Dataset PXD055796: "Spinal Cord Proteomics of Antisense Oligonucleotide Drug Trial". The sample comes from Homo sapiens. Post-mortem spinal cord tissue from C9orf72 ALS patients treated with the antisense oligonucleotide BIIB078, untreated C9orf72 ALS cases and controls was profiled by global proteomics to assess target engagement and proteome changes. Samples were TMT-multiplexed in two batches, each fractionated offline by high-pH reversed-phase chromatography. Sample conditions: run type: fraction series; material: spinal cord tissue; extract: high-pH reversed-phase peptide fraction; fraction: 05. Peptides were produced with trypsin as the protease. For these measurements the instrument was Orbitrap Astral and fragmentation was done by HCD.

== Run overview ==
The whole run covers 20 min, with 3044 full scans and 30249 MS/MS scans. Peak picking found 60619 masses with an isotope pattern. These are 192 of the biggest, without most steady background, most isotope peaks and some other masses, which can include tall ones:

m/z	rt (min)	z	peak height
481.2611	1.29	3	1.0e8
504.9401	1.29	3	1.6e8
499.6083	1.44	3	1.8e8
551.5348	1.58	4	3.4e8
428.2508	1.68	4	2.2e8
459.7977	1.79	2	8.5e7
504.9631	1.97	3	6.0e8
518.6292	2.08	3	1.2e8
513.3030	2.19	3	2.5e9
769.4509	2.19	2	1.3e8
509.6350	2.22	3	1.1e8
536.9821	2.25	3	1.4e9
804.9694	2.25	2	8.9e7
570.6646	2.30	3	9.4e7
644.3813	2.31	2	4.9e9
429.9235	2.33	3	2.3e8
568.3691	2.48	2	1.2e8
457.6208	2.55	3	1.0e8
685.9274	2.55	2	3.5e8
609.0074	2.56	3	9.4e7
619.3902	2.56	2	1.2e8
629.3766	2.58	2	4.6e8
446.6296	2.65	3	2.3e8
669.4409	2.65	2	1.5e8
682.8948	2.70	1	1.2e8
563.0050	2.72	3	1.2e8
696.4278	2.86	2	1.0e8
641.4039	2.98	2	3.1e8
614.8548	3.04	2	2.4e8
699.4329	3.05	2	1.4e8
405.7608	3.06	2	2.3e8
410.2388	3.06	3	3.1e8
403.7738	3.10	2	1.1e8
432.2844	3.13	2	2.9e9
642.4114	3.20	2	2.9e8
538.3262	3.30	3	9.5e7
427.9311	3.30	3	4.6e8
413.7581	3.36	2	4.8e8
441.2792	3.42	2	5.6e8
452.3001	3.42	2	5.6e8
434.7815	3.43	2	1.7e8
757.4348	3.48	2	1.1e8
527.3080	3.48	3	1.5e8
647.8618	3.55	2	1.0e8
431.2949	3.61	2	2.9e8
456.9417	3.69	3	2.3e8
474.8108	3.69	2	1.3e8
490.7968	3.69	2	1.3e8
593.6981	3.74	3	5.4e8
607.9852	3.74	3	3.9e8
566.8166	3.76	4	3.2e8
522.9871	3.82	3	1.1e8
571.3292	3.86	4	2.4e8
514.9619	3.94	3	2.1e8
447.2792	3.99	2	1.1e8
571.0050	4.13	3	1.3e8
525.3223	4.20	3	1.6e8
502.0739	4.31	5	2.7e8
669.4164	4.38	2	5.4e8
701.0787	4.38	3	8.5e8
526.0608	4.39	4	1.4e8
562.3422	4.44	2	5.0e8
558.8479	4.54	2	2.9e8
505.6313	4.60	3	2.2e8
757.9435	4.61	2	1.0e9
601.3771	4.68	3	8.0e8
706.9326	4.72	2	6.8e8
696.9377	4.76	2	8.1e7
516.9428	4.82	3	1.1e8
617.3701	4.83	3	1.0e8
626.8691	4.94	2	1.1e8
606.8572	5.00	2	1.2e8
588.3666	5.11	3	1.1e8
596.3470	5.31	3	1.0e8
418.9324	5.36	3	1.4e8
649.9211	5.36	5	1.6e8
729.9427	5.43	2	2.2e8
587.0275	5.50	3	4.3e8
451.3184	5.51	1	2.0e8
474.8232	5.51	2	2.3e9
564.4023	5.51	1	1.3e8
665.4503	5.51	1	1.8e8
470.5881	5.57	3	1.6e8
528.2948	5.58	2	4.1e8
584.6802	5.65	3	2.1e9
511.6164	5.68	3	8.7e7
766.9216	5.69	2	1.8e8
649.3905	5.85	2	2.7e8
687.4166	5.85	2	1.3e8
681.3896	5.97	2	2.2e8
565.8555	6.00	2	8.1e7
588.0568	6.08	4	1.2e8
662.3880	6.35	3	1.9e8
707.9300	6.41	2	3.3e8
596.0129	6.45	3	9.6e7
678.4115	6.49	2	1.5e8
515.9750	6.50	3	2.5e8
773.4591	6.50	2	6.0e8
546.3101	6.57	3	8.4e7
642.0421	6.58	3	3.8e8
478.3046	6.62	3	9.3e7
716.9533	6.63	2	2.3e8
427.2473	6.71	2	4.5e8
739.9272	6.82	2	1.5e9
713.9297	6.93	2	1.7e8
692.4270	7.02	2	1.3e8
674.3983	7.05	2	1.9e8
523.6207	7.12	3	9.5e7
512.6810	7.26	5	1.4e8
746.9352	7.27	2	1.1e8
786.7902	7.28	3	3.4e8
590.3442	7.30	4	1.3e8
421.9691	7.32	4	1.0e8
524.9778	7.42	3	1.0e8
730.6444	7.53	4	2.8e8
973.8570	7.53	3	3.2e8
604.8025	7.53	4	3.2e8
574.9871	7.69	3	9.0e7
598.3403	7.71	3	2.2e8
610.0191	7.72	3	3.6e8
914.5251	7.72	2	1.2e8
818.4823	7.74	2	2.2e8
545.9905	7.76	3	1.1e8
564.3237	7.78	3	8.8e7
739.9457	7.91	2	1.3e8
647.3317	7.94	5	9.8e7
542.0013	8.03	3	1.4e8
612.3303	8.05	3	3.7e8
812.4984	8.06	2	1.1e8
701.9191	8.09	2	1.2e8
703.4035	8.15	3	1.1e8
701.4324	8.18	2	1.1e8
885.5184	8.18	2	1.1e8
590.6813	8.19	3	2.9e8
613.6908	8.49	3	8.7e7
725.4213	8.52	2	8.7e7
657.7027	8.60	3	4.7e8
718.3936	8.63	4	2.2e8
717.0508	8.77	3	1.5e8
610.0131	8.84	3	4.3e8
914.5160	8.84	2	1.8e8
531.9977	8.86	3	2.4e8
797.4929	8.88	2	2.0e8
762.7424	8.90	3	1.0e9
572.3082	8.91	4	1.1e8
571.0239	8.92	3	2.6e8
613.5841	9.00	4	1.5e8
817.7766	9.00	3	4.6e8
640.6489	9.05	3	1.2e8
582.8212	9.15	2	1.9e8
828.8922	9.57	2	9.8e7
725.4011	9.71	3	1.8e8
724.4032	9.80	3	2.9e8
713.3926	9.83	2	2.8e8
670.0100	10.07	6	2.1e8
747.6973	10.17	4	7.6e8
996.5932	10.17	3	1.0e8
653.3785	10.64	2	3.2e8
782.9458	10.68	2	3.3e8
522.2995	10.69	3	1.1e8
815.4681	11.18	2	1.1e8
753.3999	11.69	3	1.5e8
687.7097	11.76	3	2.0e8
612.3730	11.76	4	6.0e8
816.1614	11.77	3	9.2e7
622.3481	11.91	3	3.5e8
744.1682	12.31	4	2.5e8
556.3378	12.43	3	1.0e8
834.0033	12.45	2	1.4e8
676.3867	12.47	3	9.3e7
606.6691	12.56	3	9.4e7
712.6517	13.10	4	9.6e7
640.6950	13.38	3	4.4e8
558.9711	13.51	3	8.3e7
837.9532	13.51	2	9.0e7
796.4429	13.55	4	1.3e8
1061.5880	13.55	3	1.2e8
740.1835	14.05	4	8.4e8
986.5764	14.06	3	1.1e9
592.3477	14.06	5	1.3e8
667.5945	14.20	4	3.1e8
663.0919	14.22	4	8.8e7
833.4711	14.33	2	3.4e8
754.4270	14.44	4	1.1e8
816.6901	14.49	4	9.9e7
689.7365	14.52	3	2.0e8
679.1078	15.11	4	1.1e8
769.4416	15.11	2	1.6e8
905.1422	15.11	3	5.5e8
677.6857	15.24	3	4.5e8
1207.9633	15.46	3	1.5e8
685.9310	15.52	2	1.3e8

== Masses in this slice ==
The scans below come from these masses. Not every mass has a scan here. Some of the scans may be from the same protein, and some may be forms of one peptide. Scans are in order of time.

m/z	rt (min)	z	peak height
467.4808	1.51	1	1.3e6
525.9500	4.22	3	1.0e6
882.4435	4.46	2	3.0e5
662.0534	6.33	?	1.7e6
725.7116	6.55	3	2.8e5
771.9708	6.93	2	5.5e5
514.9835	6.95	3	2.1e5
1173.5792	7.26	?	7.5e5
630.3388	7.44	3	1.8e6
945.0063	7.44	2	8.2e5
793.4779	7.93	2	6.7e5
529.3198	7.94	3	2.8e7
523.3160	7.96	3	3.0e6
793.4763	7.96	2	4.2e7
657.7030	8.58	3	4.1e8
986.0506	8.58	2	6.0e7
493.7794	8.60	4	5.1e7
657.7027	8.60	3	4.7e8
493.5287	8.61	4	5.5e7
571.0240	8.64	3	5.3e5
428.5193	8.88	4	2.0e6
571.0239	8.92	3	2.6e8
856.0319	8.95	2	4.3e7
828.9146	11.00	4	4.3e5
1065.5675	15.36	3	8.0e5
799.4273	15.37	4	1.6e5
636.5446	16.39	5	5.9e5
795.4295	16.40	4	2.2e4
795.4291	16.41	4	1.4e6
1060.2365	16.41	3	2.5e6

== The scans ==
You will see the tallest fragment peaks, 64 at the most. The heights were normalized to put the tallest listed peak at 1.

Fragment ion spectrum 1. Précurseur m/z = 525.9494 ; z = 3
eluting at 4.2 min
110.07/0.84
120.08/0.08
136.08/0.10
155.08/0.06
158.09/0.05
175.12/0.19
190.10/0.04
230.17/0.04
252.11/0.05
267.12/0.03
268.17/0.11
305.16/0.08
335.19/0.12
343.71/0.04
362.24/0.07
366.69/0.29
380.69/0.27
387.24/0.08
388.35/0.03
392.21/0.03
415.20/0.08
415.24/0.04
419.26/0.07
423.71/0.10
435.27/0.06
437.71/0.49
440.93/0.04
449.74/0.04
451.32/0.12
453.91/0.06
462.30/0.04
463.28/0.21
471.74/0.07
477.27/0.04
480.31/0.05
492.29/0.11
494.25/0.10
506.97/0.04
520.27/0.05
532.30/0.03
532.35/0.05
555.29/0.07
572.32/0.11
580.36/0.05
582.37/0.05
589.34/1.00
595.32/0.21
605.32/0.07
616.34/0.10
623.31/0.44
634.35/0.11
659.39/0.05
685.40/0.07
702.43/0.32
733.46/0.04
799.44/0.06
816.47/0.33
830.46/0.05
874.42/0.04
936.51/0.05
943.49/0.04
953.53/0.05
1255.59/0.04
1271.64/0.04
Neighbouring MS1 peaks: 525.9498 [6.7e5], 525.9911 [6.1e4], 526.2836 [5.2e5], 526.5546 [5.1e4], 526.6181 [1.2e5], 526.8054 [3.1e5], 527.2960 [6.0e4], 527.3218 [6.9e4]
Fragment annotation: 175.12 = y1 +R, 435.27 = y3 +LF, 492.29 = y4 +G, 589.34 = y5 +P, 702.43 = y6 +L, 816.47 = y7 +N, 953.53 = y8 +H, 477.27 = y8^2, 362.24 = b1 +[TMTpro]-G, 463.28 = b2 +T, 623.31 = b3 +C[Carbamidomethyl], 380.69 = b4^2 +H, 874.42 = b5 +N, 437.71 = b5^2, 494.25 = b6^2 +L, 158.09 = y1-17, 305.16 = y2-17, 572.32 = y5-17, 685.40 = y6-17, 799.44 = y7-17, 936.51 = y8-17, 595.32 = a3, 520.27 = p-17^3, 155.08 = int(PG), 252.11 = int(HN), 268.17 = int(LPG), 415.24 = int(PGLF), 110.07 = immonium H, 120.08 = immonium F
Likeliest peptide: [TMTpro]-GTC[Carbamidomethyl]HNLPGLFR - almost certain, 99%
Source protein: Fibrillin-1 (FBN1, P35555)

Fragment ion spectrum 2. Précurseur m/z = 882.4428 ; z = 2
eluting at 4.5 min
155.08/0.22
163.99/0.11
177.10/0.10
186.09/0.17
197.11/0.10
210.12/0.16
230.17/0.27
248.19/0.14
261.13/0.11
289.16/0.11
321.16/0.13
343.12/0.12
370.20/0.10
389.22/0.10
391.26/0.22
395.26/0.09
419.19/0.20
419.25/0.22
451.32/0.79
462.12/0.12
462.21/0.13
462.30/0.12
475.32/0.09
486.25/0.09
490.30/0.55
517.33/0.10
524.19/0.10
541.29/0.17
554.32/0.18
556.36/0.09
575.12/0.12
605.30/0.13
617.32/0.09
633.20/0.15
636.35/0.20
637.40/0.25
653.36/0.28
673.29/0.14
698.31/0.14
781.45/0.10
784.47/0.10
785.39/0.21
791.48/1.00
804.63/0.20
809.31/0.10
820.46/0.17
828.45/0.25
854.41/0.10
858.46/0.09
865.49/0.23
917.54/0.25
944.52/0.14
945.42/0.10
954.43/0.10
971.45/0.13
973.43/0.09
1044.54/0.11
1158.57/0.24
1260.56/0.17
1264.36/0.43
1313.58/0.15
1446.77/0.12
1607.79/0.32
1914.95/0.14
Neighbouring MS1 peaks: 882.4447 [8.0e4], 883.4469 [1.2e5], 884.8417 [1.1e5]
Fragment annotation: 451.32 = y1 +K[TMTpro], 637.40 = y2 +W, 791.48 = y4 +PG, 419.25 = b1 +[TMTpro]-N, 490.30 = b2 +A, 653.36 = b3 +Y, 973.43 = b5 +C[Carbamidomethyl]C[Carbamidomethyl], 1313.58 = b8 +PGW, 391.26 = a1, 462.30 = a2, 945.42 = a5
Likeliest peptide: [TMTpro]-NAYC[Carbamidomethyl]C[Carbamidomethyl]PGWK[TMTpro] - almost certain, 99%
Source protein: Fibrillin-1 (FBN1, P35555)

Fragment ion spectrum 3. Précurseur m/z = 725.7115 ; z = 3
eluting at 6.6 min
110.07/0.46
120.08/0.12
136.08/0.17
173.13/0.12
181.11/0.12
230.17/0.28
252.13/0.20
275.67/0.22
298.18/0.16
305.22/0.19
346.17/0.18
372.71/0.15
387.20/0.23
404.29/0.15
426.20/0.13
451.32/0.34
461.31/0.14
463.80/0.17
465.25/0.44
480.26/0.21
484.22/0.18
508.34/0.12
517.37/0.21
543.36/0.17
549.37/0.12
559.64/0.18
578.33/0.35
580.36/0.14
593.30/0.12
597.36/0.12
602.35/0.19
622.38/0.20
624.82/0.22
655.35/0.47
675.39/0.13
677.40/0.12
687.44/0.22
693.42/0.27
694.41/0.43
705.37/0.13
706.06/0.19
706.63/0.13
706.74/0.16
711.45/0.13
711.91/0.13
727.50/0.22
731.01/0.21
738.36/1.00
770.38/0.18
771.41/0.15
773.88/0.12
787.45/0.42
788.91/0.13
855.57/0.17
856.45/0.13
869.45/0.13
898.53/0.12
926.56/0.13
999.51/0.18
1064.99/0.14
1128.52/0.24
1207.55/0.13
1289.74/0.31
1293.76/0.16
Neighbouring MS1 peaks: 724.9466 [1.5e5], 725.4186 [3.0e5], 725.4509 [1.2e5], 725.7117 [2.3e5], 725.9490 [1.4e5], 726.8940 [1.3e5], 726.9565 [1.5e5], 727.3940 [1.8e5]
Fragment annotation: 451.32 = y1 +K[TMTpro], 580.36 = y2 +E, 694.41 = y3 +N, 465.25 = b1 +[TMTpro]-C[Carbamidomethyl], 578.33 = b2 +I, 738.36 = b3 +C[Carbamidomethyl], 252.13 = int(PPG), 136.08 = immonium Y
Likeliest peptide: [TMTpro]-C[Carbamidomethyl]IC[Carbamidomethyl]PPGYSLQNEK[TMTpro] as its M+1 isotope - almost certain, 99%
Source protein: Fibrillin-1 (FBN1, P35555)

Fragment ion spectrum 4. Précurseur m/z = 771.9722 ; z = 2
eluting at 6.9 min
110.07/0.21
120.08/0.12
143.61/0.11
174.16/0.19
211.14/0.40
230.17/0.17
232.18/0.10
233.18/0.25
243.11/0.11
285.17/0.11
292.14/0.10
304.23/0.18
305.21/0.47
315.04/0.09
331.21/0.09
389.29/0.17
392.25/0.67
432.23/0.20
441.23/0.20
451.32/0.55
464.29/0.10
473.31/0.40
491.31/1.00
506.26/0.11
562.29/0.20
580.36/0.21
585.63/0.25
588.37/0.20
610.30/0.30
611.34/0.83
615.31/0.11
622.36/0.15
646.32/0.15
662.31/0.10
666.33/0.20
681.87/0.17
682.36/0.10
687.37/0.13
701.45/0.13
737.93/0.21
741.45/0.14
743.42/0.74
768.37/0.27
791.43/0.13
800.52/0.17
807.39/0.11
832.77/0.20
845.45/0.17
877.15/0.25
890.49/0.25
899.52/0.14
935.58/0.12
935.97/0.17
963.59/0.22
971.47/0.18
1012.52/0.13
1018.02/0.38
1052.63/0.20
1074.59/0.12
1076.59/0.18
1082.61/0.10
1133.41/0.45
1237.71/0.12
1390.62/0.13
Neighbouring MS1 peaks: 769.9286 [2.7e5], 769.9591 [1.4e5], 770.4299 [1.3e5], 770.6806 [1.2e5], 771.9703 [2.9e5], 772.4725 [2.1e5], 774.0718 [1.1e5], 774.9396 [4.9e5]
Fragment annotation: 451.32 = y1 +K[TMTpro], 580.36 = y2 +E, 743.42 = y3 +Y, 1052.63 = y6 +PIV, 392.25 = b1 +[TMTpro]-S, 491.31 = b2 +V, 588.37 = b3 +P, 701.45 = b4 +I, 800.52 = b5 +V, 963.59 = b6 +Y, 473.31 = b2-18, 935.58 = a6, 305.21 = intact tag
Likeliest peptide: [TMTpro]-SVPIVYEK[TMTpro] - almost certain, 99%
Source protein: Isoform 3 of Reticulon-3 (RTN3, O95197-3) (or a close relative)

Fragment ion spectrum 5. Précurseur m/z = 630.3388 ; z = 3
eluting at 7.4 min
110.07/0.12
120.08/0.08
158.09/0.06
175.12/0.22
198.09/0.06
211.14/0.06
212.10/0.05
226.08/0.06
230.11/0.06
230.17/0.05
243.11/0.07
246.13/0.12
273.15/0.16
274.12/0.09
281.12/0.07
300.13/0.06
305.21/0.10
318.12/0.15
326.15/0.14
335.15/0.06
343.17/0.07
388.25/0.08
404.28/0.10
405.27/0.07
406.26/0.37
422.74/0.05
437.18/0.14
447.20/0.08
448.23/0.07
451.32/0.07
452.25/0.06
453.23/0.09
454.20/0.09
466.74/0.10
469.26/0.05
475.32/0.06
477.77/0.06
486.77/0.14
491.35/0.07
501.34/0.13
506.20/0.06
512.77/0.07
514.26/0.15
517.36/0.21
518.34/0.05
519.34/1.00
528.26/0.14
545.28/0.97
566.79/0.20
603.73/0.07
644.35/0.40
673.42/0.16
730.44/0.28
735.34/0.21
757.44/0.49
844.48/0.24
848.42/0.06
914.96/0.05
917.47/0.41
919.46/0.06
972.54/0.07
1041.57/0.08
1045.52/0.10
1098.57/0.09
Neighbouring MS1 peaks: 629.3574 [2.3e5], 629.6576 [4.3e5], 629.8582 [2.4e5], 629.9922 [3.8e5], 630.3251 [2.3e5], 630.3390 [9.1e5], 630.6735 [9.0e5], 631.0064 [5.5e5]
Fragment annotation: 175.12 = y1 +R, 335.15 = y2 +C[Carbamidomethyl], 448.23 = y3 +I, 545.28 = y4 +P, 273.15 = y4^2, 644.35 = y5 +V, 757.44 = y6 +I, 917.47 = y7 +C[Carbamidomethyl], 1045.52 = y8 +Q, 406.26 = b1 +[TMTpro]-T, 519.34 = b2 +L, 673.42 = b4 +PG, 730.44 = b5 +G, 844.48 = b6 +N, 972.54 = b7 +Q, 158.09 = y1-17, 318.12 = y2-17, 528.26 = y4-17, 501.34 = b2-18, 491.35 = a2, 211.14 = int(LP), 212.10 = int(PGG), 243.11 = int(NQ), 246.13 = int(C[Carbamidomethyl]I-28), 274.12 = int(C[Carbamidomethyl]I), 300.13 = int(GNQ), 326.15 = int(PGGN), 454.20 = int(PGGNQ), 305.21 = intact tag
Likeliest peptide: [TMTpro]-TLPGGNQC[Carbamidomethyl]IVPIC[Carbamidomethyl]R - almost certain, 99%
Source protein: Fibrillin-1 (FBN1, P35555) (or a close relative)

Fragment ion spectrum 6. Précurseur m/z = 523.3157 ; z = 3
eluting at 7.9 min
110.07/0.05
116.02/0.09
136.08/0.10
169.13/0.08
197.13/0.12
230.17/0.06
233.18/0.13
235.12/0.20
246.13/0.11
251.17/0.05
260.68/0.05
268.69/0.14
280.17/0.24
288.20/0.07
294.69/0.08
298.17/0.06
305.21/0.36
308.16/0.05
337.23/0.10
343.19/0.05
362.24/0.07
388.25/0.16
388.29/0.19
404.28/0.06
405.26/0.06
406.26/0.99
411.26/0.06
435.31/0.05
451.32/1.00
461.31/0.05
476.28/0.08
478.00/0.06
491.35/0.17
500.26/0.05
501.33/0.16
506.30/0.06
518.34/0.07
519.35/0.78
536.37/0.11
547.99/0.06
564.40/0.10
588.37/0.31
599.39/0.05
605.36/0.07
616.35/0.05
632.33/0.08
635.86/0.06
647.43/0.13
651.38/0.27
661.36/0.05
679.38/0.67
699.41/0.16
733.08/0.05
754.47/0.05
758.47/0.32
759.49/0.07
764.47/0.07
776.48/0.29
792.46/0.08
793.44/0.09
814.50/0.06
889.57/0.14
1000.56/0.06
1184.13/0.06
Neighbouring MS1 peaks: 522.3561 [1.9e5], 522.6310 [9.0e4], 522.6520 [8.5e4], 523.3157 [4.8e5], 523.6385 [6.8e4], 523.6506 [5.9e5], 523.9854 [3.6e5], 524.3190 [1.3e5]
Fragment annotation: 451.32 = y1 +K[TMTpro], 564.40 = y2 +I, 647.43 = y3 +T[Dehydrated], 776.48 = y4 +E, 889.57 = y5 +I, 406.26 = b1 +[TMTpro]-T, 519.35 = b2 +I, 679.38 = b3 +C[Carbamidomethyl], 792.46 = b4 +I, 758.47 = y4-18, 501.33 = b2-18, 661.36 = b3-18, 491.35 = a2, 651.38 = a3, 764.47 = a4, 169.13 = int(T[Dehydrated]I-28), 197.13 = int(T[Dehydrated]I), 305.21 = intact tag
Likeliest peptide: [TMTpro]-TIC[Carbamidomethyl]IET[Dehydrated]IK[TMTpro] - highly likely, 90%
Source protein: Fibrillin-1 (FBN1, P35555)

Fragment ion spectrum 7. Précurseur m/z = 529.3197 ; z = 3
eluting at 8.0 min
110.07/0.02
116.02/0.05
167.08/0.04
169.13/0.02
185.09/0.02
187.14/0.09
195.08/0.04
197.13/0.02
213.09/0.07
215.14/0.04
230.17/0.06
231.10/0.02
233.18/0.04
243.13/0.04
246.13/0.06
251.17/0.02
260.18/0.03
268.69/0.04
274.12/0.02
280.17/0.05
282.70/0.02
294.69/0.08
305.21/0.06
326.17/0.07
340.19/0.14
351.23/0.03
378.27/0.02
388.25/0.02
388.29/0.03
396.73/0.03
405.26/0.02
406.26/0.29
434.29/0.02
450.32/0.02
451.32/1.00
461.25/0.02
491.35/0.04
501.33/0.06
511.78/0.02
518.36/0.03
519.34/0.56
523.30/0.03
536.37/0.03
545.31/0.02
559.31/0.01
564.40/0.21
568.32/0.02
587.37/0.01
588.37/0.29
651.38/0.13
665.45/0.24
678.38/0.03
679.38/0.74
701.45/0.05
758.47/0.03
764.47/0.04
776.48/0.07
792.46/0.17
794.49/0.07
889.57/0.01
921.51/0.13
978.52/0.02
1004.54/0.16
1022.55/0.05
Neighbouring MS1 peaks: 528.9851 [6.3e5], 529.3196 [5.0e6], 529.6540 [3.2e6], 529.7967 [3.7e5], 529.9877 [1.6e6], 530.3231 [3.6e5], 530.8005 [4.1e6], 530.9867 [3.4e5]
Against scan 6, the neutral mass is about 18.01 Da heavier. Recurring here: scan 6's b1, b2, b3, b4, y1 and y2. Shifted by that mass: that scan's y3 to 665.45, y4 to 794.49.
Fragment annotation: 451.32 = y1 +K[TMTpro], 564.40 = y2 +I, 282.70 = y2^2, 665.45 = y3 +T, 794.49 = y4 +E, 406.26 = b1 +[TMTpro]-T, 519.34 = b2 +I, 679.38 = b3 +C[Carbamidomethyl], 792.46 = b4 +I, 921.51 = b5 +E, 1022.55 = b6 +T, 434.29 = y1-17, 776.48 = y4-18, 889.57 = y5-18, 501.33 = b2-18, 1004.54 = b6-18, 378.27 = a1, 491.35 = a2, 651.38 = a3, 764.47 = a4, 187.14 = int(TI-28), 197.13 = int(TI-18), 213.09 = int(ET-18), 215.14 = int(TI), 231.10 = int(ET), 243.13 = int(IE), 246.13 = int(IC[Carbamidomethyl]-28), 274.12 = int(IC[Carbamidomethyl]), 305.21 = intact tag
Likeliest peptide: [TMTpro]-TIC[Carbamidomethyl]IETIK[TMTpro] - almost certain, 99%
Source protein: Fibrillin-1 (FBN1, P35555)

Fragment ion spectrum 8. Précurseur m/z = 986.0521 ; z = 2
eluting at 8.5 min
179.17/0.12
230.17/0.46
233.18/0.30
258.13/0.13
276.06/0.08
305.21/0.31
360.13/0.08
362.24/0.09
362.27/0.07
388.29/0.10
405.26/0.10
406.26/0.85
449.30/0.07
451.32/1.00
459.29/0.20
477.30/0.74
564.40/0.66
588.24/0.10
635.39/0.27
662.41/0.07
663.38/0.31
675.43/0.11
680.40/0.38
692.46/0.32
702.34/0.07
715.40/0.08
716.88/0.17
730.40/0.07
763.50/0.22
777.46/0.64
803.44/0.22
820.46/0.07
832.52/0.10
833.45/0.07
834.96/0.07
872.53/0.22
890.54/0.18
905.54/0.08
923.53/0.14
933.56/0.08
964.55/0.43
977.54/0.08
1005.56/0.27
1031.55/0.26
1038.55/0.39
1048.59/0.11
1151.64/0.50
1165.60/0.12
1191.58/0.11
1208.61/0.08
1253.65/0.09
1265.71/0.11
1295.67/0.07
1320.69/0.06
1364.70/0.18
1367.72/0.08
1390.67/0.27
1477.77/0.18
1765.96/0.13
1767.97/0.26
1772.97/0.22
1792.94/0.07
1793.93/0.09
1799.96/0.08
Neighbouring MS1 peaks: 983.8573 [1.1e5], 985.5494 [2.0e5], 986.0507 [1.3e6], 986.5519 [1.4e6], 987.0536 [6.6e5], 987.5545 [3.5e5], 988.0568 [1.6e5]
Fragment annotation: 451.32 = y1 +K[TMTpro], 564.40 = y2 +L, 692.46 = y3 +Q, 763.50 = y4 +A, 923.53 = y5 +C[Carbamidomethyl], 1038.55 = y6 +D, 1151.64 = y7 +L, 406.26 = b1 +[TMTpro]-T, 477.30 = b2 +A, 663.38 = b3 +W, 820.46 = b4 +R[Deamidated], 933.56 = b5 +L, 1048.59 = b6 +D, 1208.61 = b7 +C[Carbamidomethyl], 675.43 = y3-17, 1477.77 = y9-17, 459.29 = b2-18, 803.44 = b4-17, 1031.55 = b6-17, 1191.58 = b7-17, 1390.67 = b9-17, 449.30 = a2, 635.39 = a3, 977.54 = p-17^2, 258.13 = int(AW), 276.06 = int(DC[Carbamidomethyl]), 360.13 = int(C[Carbamidomethyl]AQ), 305.21 = intact tag
Likeliest peptide: [TMTpro]-TAWR[Deamidated]LDC[Carbamidomethyl]AQLK[TMTpro] - highly likely, 90%
Source protein: 2',3'-cyclic-nucleotide 3'-phosphodiesterase (CNP, P09543)

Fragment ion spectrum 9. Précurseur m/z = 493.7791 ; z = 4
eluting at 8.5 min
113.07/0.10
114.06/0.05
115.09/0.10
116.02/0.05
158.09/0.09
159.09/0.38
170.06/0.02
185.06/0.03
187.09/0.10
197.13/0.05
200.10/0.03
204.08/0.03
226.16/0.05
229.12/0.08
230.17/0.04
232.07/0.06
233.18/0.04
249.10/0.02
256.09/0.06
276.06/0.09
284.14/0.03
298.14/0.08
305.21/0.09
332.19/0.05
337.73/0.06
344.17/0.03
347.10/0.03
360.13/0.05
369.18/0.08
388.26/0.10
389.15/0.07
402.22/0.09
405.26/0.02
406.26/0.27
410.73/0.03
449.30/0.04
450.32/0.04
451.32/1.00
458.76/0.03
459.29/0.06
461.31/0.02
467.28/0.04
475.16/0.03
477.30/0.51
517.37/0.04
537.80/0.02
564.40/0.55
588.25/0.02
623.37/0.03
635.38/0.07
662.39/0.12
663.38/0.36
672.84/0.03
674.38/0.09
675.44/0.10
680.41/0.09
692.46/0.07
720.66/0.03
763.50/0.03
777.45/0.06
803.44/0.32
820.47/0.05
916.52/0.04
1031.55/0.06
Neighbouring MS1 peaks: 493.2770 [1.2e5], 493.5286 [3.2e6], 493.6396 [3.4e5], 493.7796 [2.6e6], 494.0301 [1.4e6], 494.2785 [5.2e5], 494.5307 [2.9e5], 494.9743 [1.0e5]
Fragment annotation: 451.32 = y1 +K[TMTpro], 226.16 = y1^2, 564.40 = y2 +L, 692.46 = y3 +Q, 763.50 = y4 +A, 406.26 = b1 +[TMTpro]-T, 477.30 = b2 +A, 663.38 = b3 +W, 675.44 = y3-17, 459.29 = b2-18, 449.30 = a2, 635.38 = a3, 200.10 = int(AQ), 204.08 = int(C[Carbamidomethyl]A-28), 229.12 = int(LD), 232.07 = int(C[Carbamidomethyl]A), 276.06 = int(DC[Carbamidomethyl]), 347.10 = int(DC[Carbamidomethyl]A), 360.13 = int(C[Carbamidomethyl]AQ), 389.15 = int(LDC[Carbamidomethyl]), 475.16 = int(DC[Carbamidomethyl]AQ), 159.09 = immonium W, 305.21 = intact tag
Likeliest peptide: [TMTpro]-TAWRLDC[Carbamidomethyl]AQLK[TMTpro] as its M+2 isotope - more likely than not, 65%; or [TMTpro]-TAWRLDC[Carbamidomethyl]AQ[Deamidated]LK[TMTpro] as its M+1 isotope - less likely, 25%
Source protein: 2',3'-cyclic-nucleotide 3'-phosphodiesterase (CNP, P09543)

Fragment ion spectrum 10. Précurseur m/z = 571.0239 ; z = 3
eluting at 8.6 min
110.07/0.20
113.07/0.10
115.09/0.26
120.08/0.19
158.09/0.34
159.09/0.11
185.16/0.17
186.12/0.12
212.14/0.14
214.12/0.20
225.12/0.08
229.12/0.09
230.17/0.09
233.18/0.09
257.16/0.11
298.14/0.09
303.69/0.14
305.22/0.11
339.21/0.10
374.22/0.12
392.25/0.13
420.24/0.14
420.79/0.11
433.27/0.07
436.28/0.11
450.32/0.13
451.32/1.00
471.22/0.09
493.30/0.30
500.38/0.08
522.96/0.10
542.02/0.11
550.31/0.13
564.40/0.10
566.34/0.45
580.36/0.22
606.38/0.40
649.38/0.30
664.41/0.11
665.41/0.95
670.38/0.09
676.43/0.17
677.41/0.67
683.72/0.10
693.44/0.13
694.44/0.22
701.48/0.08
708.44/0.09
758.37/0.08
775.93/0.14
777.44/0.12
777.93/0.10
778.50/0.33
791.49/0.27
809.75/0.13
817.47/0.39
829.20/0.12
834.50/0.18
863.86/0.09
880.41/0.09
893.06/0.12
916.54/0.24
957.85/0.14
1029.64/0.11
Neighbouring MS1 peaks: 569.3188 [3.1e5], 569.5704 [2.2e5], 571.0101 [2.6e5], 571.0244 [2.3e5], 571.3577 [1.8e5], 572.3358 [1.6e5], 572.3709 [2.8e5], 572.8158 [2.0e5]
Fragment annotation: 451.32 = y1 +K[TMTpro], 566.34 = y2 +D, 665.41 = y3 +V, 778.50 = y4 +I, 392.25 = b1 +[TMTpro]-S, 493.30 = b2 +T, 606.38 = b3 +L, 677.41 = b4 +A, 834.50 = b5 +R[Deamidated], 817.47 = b5-17, 916.54 = b6-17, 257.16 = int(R[Deamidated]V)
Likeliest peptide: [TMTpro]-STLAR[Deamidated]VIVDK[TMTpro] - highly likely, 90%
Source protein: 2',3'-cyclic-nucleotide 3'-phosphodiesterase (CNP, P09543)

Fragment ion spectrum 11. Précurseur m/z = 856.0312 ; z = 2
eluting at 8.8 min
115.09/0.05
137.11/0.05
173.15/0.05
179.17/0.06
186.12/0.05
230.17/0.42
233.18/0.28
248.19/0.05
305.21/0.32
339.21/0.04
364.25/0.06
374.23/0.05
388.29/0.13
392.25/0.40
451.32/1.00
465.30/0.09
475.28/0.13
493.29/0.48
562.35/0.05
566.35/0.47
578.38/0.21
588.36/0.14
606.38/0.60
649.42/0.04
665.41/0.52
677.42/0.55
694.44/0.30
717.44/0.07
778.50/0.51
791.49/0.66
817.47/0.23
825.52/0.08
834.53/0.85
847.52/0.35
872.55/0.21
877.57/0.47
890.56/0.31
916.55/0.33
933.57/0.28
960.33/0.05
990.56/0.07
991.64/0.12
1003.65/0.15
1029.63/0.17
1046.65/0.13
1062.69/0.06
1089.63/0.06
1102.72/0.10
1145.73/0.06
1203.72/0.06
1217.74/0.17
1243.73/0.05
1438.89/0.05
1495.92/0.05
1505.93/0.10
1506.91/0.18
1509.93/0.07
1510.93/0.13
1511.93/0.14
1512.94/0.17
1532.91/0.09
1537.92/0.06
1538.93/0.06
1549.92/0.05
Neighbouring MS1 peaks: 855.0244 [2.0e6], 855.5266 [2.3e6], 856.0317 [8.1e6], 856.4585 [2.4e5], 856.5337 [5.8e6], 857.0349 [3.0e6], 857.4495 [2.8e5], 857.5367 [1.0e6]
The same neutral mass as scan 10, in a different charge state and at about the same time. The peaks in common include that scan's b1, b2, b3, b4, y1, y2, y3 and y4.
Fragment annotation: 451.32 = y1 +K[TMTpro], 566.35 = y2 +D, 665.41 = y3 +V, 778.50 = y4 +I, 877.57 = y5 +V, 392.25 = b1 +[TMTpro]-S, 493.29 = b2 +T, 606.38 = b3 +L, 677.42 = b4 +A, 933.57 = b6 +R[Deamidated]V, 1046.65 = b7 +I, 1145.73 = b8 +V, 475.28 = b2-18, 588.36 = b3-18, 817.47 = b5-17, 916.55 = b6-17, 1029.63 = b7-17, 1243.73 = b9-17, 364.25 = a1, 465.30 = a2, 578.38 = a3, 649.42 = a4, 847.52 = p-17^2, 305.21 = intact tag
Likeliest peptide: [TMTpro]-STLAR[Deamidated]VIVDK[TMTpro] - highly likely, 90%
Source protein: 2',3'-cyclic-nucleotide 3'-phosphodiesterase (CNP, P09543)

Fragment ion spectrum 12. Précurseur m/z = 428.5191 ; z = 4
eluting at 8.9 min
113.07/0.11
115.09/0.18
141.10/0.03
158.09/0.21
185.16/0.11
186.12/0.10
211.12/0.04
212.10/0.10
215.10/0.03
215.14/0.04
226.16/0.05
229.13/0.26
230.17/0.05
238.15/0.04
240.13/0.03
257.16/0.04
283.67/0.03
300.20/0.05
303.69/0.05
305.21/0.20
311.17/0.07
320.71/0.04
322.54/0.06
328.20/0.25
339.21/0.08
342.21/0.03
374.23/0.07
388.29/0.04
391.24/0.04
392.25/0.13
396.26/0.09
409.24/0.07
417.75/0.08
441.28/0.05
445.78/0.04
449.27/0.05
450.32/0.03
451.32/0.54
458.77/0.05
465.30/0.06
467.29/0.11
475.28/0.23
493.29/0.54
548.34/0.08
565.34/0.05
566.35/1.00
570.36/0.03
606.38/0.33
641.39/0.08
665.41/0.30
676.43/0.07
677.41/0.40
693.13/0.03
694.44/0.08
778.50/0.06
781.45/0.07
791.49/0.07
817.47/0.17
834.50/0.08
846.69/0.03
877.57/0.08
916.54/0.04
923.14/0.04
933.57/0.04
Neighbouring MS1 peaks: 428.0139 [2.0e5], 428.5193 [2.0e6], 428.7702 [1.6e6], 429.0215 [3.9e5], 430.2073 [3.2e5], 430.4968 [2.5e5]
The same neutral mass as scan 11, at another charge and at about the same time. Recurring here: scan 11's b3, b4, b6, y1, y2, y3, y4 and y5.
Fragment annotation: 451.32 = y1 +K[TMTpro], 226.16 = y1^2, 566.35 = y2 +D, 283.67 = y2^2, 665.41 = y3 +V, 778.50 = y4 +I, 877.57 = y5 +V, 392.25 = b1 +[TMTpro]-S, 493.29 = b2 +T, 606.38 = b3 +L, 677.41 = b4 +A, 834.50 = b5 +R[Deamidated], 417.75 = b5^2, 933.57 = b6 +V, 467.29 = b6^2, 548.34 = y2-18, 475.28 = b2-18, 817.47 = b5-17, 409.24 = b5-17^2, 916.54 = b6-17, 458.77 = b6-17^2, 465.30 = a2, 215.10 = int(VD), 229.13 = int(AR[Deamidated]), 257.16 = int(R[Deamidated]V), 328.20 = int(AR[Deamidated]V), 342.21 = int(LAR[Deamidated]), 441.28 = int(LAR[Deamidated]V), 305.21 = intact tag
Likeliest peptide: [TMTpro]-STLAR[Deamidated]VIVDK[TMTpro] - highly likely, 90%
Source protein: 2',3'-cyclic-nucleotide 3'-phosphodiesterase (CNP, P09543)

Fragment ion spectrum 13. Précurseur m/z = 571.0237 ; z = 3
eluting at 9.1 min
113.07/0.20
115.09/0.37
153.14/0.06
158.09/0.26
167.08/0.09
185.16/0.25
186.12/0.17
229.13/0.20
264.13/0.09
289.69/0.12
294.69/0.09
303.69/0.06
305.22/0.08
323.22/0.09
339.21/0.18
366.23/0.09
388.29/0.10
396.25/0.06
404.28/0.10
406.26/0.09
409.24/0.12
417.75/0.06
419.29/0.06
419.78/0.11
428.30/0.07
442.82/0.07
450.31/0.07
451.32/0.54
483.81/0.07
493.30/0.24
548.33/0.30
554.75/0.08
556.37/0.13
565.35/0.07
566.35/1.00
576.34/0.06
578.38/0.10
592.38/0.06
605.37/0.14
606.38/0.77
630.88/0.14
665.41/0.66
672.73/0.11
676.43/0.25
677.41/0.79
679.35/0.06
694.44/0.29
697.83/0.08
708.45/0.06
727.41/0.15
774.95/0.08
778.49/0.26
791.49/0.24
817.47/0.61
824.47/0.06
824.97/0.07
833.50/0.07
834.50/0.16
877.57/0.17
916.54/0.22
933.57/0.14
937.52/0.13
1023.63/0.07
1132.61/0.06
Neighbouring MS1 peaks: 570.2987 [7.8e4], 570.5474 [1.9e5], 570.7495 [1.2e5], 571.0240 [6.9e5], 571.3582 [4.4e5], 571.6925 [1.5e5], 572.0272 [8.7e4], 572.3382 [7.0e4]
Same precursor as scan 10. Shared peaks include that scan's b2, b3, b4, b5, y1, y2, y3 and y4.
Fragment annotation: 451.32 = y1 +K[TMTpro], 566.35 = y2 +D, 665.41 = y3 +V, 778.49 = y4 +I, 877.57 = y5 +V, 493.30 = b2 +[TMTpro]-ST, 606.38 = b3 +L, 677.41 = b4 +A, 834.50 = b5 +R[Deamidated], 417.75 = b5^2, 933.57 = b6 +V, 630.88 = b9^2 +IVD, 548.33 = y2-18, 817.47 = b5-17, 409.24 = b5-17^2, 916.54 = b6-17, 578.38 = a3, 565.35 = p-17^3, 229.13 = int(AR[Deamidated]), 305.22 = intact tag
Likeliest peptide: [TMTpro]-STLAR[Deamidated]VIVDK[TMTpro] - highly likely, 90%
Source protein: 2',3'-cyclic-nucleotide 3'-phosphodiesterase (CNP, P09543)

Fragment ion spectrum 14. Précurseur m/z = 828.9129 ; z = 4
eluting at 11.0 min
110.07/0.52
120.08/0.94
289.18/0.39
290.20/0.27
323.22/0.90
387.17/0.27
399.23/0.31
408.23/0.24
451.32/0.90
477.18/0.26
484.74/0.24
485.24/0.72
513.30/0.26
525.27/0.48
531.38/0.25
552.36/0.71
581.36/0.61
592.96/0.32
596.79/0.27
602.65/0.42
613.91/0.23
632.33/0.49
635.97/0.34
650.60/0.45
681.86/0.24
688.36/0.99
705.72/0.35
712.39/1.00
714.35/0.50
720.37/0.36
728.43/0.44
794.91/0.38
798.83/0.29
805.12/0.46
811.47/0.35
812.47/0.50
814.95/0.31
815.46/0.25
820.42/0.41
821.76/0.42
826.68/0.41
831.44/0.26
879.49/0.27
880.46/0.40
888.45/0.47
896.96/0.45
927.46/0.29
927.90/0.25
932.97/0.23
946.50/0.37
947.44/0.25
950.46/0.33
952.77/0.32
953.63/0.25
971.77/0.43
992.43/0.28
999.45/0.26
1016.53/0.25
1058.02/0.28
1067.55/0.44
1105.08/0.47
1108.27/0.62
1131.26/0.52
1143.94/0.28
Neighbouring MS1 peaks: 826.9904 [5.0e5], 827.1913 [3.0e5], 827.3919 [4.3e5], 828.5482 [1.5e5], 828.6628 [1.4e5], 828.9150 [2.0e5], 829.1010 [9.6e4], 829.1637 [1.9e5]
Fragment annotation: 451.32 = y1 +K[TMTpro], 552.36 = y2 +T, 712.39 = y3 +C[Carbamidomethyl], 811.47 = y4 +V, 720.37 = b4, 1067.55 = b7 +FTV, 950.46 = b6-18, 120.08 = immonium F, 812.47 = y4 13C
Likeliest peptide: [TMTpro]-TGPC[Carbamidomethyl]FTVISN[Deamidated]QM[Oxidation]C[Carbamidomethyl]QGQLSGIVC[Carbamidomethyl]TK[TMTpro] as its M+1 isotope - about even, 50%; or [TMTpro]-TGPC[Carbamidomethyl]FTVISNQM[Oxidation]C[Carbamidomethyl]QGQ[Deamidated]LSGIVC[Carbamidomethyl]TK[TMTpro] as its M+1 isotope - less likely, 10%; or [TMTpro]-TGPC[Carbamidomethyl]FTVISNQ[Deamidated]M[Oxidation]C[Carbamidomethyl]QGQLSGIVC[Carbamidomethyl]TK[TMTpro] as its M+1 isotope - less likely, 10%; or [TMTpro]-TGPC[Carbamidomethyl]FTVISNQM[Oxidation]C[Carbamidomethyl]Q[Deamidated]GQLSGIVC[Carbamidomethyl]TK[TMTpro] as its M+1 isotope - less likely, 10%
Source protein: Fibrillin-1 (FBN1, P35555), if the peptide is right

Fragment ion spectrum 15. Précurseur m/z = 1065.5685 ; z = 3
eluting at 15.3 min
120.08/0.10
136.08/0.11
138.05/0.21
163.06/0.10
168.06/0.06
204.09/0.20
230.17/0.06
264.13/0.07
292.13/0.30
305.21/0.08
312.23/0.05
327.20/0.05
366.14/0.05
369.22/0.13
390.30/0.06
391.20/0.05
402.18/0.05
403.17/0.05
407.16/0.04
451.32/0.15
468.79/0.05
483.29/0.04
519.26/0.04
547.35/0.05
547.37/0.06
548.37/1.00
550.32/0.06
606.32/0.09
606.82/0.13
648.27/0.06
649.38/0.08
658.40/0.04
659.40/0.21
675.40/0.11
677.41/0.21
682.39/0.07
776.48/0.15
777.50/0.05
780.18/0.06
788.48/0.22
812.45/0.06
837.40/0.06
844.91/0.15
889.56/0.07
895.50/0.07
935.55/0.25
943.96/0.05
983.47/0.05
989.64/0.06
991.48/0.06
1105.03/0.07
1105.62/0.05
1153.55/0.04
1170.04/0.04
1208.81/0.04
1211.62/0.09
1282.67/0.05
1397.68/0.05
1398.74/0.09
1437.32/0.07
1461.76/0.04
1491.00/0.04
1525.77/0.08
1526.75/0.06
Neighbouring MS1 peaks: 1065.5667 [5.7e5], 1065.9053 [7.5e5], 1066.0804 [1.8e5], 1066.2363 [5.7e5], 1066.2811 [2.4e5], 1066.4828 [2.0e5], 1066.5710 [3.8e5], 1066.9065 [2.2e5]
Fragment annotation: 451.32 = y1 +K[TMTpro], 548.37 = y2 +P, 677.41 = y3 +E, 776.48 = y4 +V, 889.56 = y5 +L, 547.35 = b2 +[TMTpro]-LE, 675.40 = b3 +Q, 788.48 = b4 +L, 935.55 = b5 +F, 1211.62 = b7 +EM[Oxidation], 1282.67 = b8 +A, 1397.68 = b9 +D, 1525.77 = b10 +Q, 659.40 = y3-18, 1461.76 = b10-64, 390.30 = a1, 264.13 = int(QY-28), 292.13 = int(QY), 312.23 = int(VVL), 327.20 = int(QVV), 391.20 = int(YQV), 407.16 = int(DQY), 519.26 = int(QYQV), 120.08 = immonium F, 136.08 = immonium Y, 305.21 = intact tag
Likeliest peptide: [TMTpro]-LEQLFEM[Oxidation]ADQYQYQVVLVEPK[TMTpro] - almost certain, 99%
Source protein: 2',3'-cyclic-nucleotide 3'-phosphodiesterase (CNP, P09543)

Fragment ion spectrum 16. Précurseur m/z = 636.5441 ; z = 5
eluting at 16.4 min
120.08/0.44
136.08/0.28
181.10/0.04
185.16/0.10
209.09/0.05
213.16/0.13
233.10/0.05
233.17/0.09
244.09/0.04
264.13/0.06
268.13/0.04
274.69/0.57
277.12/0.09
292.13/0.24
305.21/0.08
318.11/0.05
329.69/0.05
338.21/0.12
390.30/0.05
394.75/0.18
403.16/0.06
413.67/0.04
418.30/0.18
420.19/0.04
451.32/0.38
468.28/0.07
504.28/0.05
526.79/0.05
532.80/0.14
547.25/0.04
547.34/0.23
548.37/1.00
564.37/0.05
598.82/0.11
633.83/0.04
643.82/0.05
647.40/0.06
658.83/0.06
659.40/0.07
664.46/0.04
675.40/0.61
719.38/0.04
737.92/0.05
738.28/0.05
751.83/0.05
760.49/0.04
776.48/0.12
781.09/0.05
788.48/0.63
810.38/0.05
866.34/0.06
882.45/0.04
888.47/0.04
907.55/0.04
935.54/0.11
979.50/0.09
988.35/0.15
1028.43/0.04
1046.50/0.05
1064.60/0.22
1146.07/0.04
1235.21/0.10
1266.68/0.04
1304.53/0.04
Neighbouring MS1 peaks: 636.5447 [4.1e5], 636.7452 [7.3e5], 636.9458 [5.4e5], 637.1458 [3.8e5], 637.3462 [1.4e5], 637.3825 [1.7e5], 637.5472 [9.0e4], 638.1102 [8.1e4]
Against scan 15, the neutral mass is about 16.00 Da lighter. The peaks in common include scan 15's b2, b3, b4, b5, y1, y2 and y4. Moved by the same mass: that scan's b8 to 1266.68.
Fragment annotation: 451.32 = y1 +K[TMTpro], 548.37 = y2 +P, 274.69 = y2^2, 776.48 = y4 +VE, 418.30 = b1 +[TMTpro]-L, 547.34 = b2 +E, 675.40 = b3 +Q, 788.48 = b4 +L, 935.54 = b5 +F, 1064.60 = b6 +E, 1266.68 = b8 +MA, 659.40 = y3-18, 390.30 = a1, 647.40 = a3, 760.49 = a4, 185.16 = int(VL-28), 213.16 = int(VL), 244.09 = int(DQ), 264.13 = int(QY-28), 277.12 = int(FE), 292.13 = int(QY), 420.19 = int(QYQ), 120.08 = immonium F, 136.08 = immonium Y, 305.21 = intact tag
Likeliest peptide: [TMTpro]-LEQLFEMADQYQYQVVLVEPK[TMTpro] - almost certain, 99%
Source protein: 2',3'-cyclic-nucleotide 3'-phosphodiesterase (CNP, P09543)

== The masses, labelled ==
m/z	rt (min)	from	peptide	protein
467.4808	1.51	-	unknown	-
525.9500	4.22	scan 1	[TMTpro]-GTC[Carbamidomethyl]HNLPGLFR	FBN1
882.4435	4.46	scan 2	[TMTpro]-NAYC[Carbamidomethyl]C[Carbamidomethyl]PGWK[TMTpro]	FBN1
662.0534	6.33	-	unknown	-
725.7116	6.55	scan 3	[TMTpro]-C[Carbamidomethyl]IC[Carbamidomethyl]PPGYSLQNEK[TMTpro] as its M+1 isotope	FBN1
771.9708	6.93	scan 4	[TMTpro]-SVPIVYEK[TMTpro]	RTN3 (or a close relative)
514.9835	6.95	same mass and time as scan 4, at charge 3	[TMTpro]-SVPIVYEK[TMTpro]	RTN3 (or a close relative)
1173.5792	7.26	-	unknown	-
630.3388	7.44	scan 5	[TMTpro]-TLPGGNQC[Carbamidomethyl]IVPIC[Carbamidomethyl]R	FBN1 (or a close relative)
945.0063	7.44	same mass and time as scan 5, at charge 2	[TMTpro]-TLPGGNQC[Carbamidomethyl]IVPIC[Carbamidomethyl]R	FBN1 (or a close relative)
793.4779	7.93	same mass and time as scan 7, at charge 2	[TMTpro]-TIC[Carbamidomethyl]IETIK[TMTpro]	FBN1
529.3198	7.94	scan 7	[TMTpro]-TIC[Carbamidomethyl]IETIK[TMTpro]	FBN1
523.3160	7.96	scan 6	[TMTpro]-TIC[Carbamidomethyl]IET[Dehydrated]IK[TMTpro]	FBN1
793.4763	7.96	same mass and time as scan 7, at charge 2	[TMTpro]-TIC[Carbamidomethyl]IETIK[TMTpro]	FBN1
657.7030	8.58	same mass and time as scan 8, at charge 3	[TMTpro]-TAWR[Deamidated]LDC[Carbamidomethyl]AQLK[TMTpro]	CNP
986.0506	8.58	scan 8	[TMTpro]-TAWR[Deamidated]LDC[Carbamidomethyl]AQLK[TMTpro]	CNP
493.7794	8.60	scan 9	[TMTpro]-TAWRLDC[Carbamidomethyl]AQLK[TMTpro] as its M+2 isotope (uncertain)	CNP
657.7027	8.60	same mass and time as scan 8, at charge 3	[TMTpro]-TAWR[Deamidated]LDC[Carbamidomethyl]AQLK[TMTpro]	CNP
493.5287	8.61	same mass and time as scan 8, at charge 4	[TMTpro]-TAWR[Deamidated]LDC[Carbamidomethyl]AQLK[TMTpro]	CNP
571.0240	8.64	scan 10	[TMTpro]-STLAR[Deamidated]VIVDK[TMTpro]	CNP
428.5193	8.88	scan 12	[TMTpro]-STLAR[Deamidated]VIVDK[TMTpro]	CNP
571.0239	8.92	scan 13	[TMTpro]-STLAR[Deamidated]VIVDK[TMTpro]	CNP
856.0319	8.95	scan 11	[TMTpro]-STLAR[Deamidated]VIVDK[TMTpro]	CNP
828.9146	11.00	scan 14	[TMTpro]-TGPC[Carbamidomethyl]FTVISN[Deamidated]QM[Oxidation]C[Carbamidomethyl]QGQLSGIVC[Carbamidomethyl]TK[TMTpro] as its M+1 isotope (only a guess)	FBN1, if the peptide is right
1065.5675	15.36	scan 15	[TMTpro]-LEQLFEM[Oxidation]ADQYQYQVVLVEPK[TMTpro]	CNP
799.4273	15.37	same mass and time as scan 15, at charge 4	[TMTpro]-LEQLFEM[Oxidation]ADQYQYQVVLVEPK[TMTpro]	CNP
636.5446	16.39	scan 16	[TMTpro]-LEQLFEMADQYQYQVVLVEPK[TMTpro]	CNP
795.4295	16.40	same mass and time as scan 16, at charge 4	[TMTpro]-LEQLFEMADQYQYQVVLVEPK[TMTpro]	CNP
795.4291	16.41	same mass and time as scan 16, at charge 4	[TMTpro]-LEQLFEMADQYQYQVVLVEPK[TMTpro]	CNP
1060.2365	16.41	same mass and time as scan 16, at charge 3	[TMTpro]-LEQLFEMADQYQYQVVLVEPK[TMTpro]	CNP

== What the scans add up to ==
- Scans 1, 2, 3, 5, 6 and 7: 5 peptides of Fibrillin-1 (FBN1, P35555). These scans cover residues 64-86, 843-850, 1459-1469 and 1998-2010 of its 2871 residues. 1 of the peptides could also come from a close relative. Scan 14 may belong here too.
- Scans 8, 9, 10, 11, 12, 13, 15 and 16: 3 peptides of 2',3'-cyclic-nucleotide 3'-phosphodiesterase (CNP, P09543). These scans cover residues 64-73 and 131-162 of its 421 residues.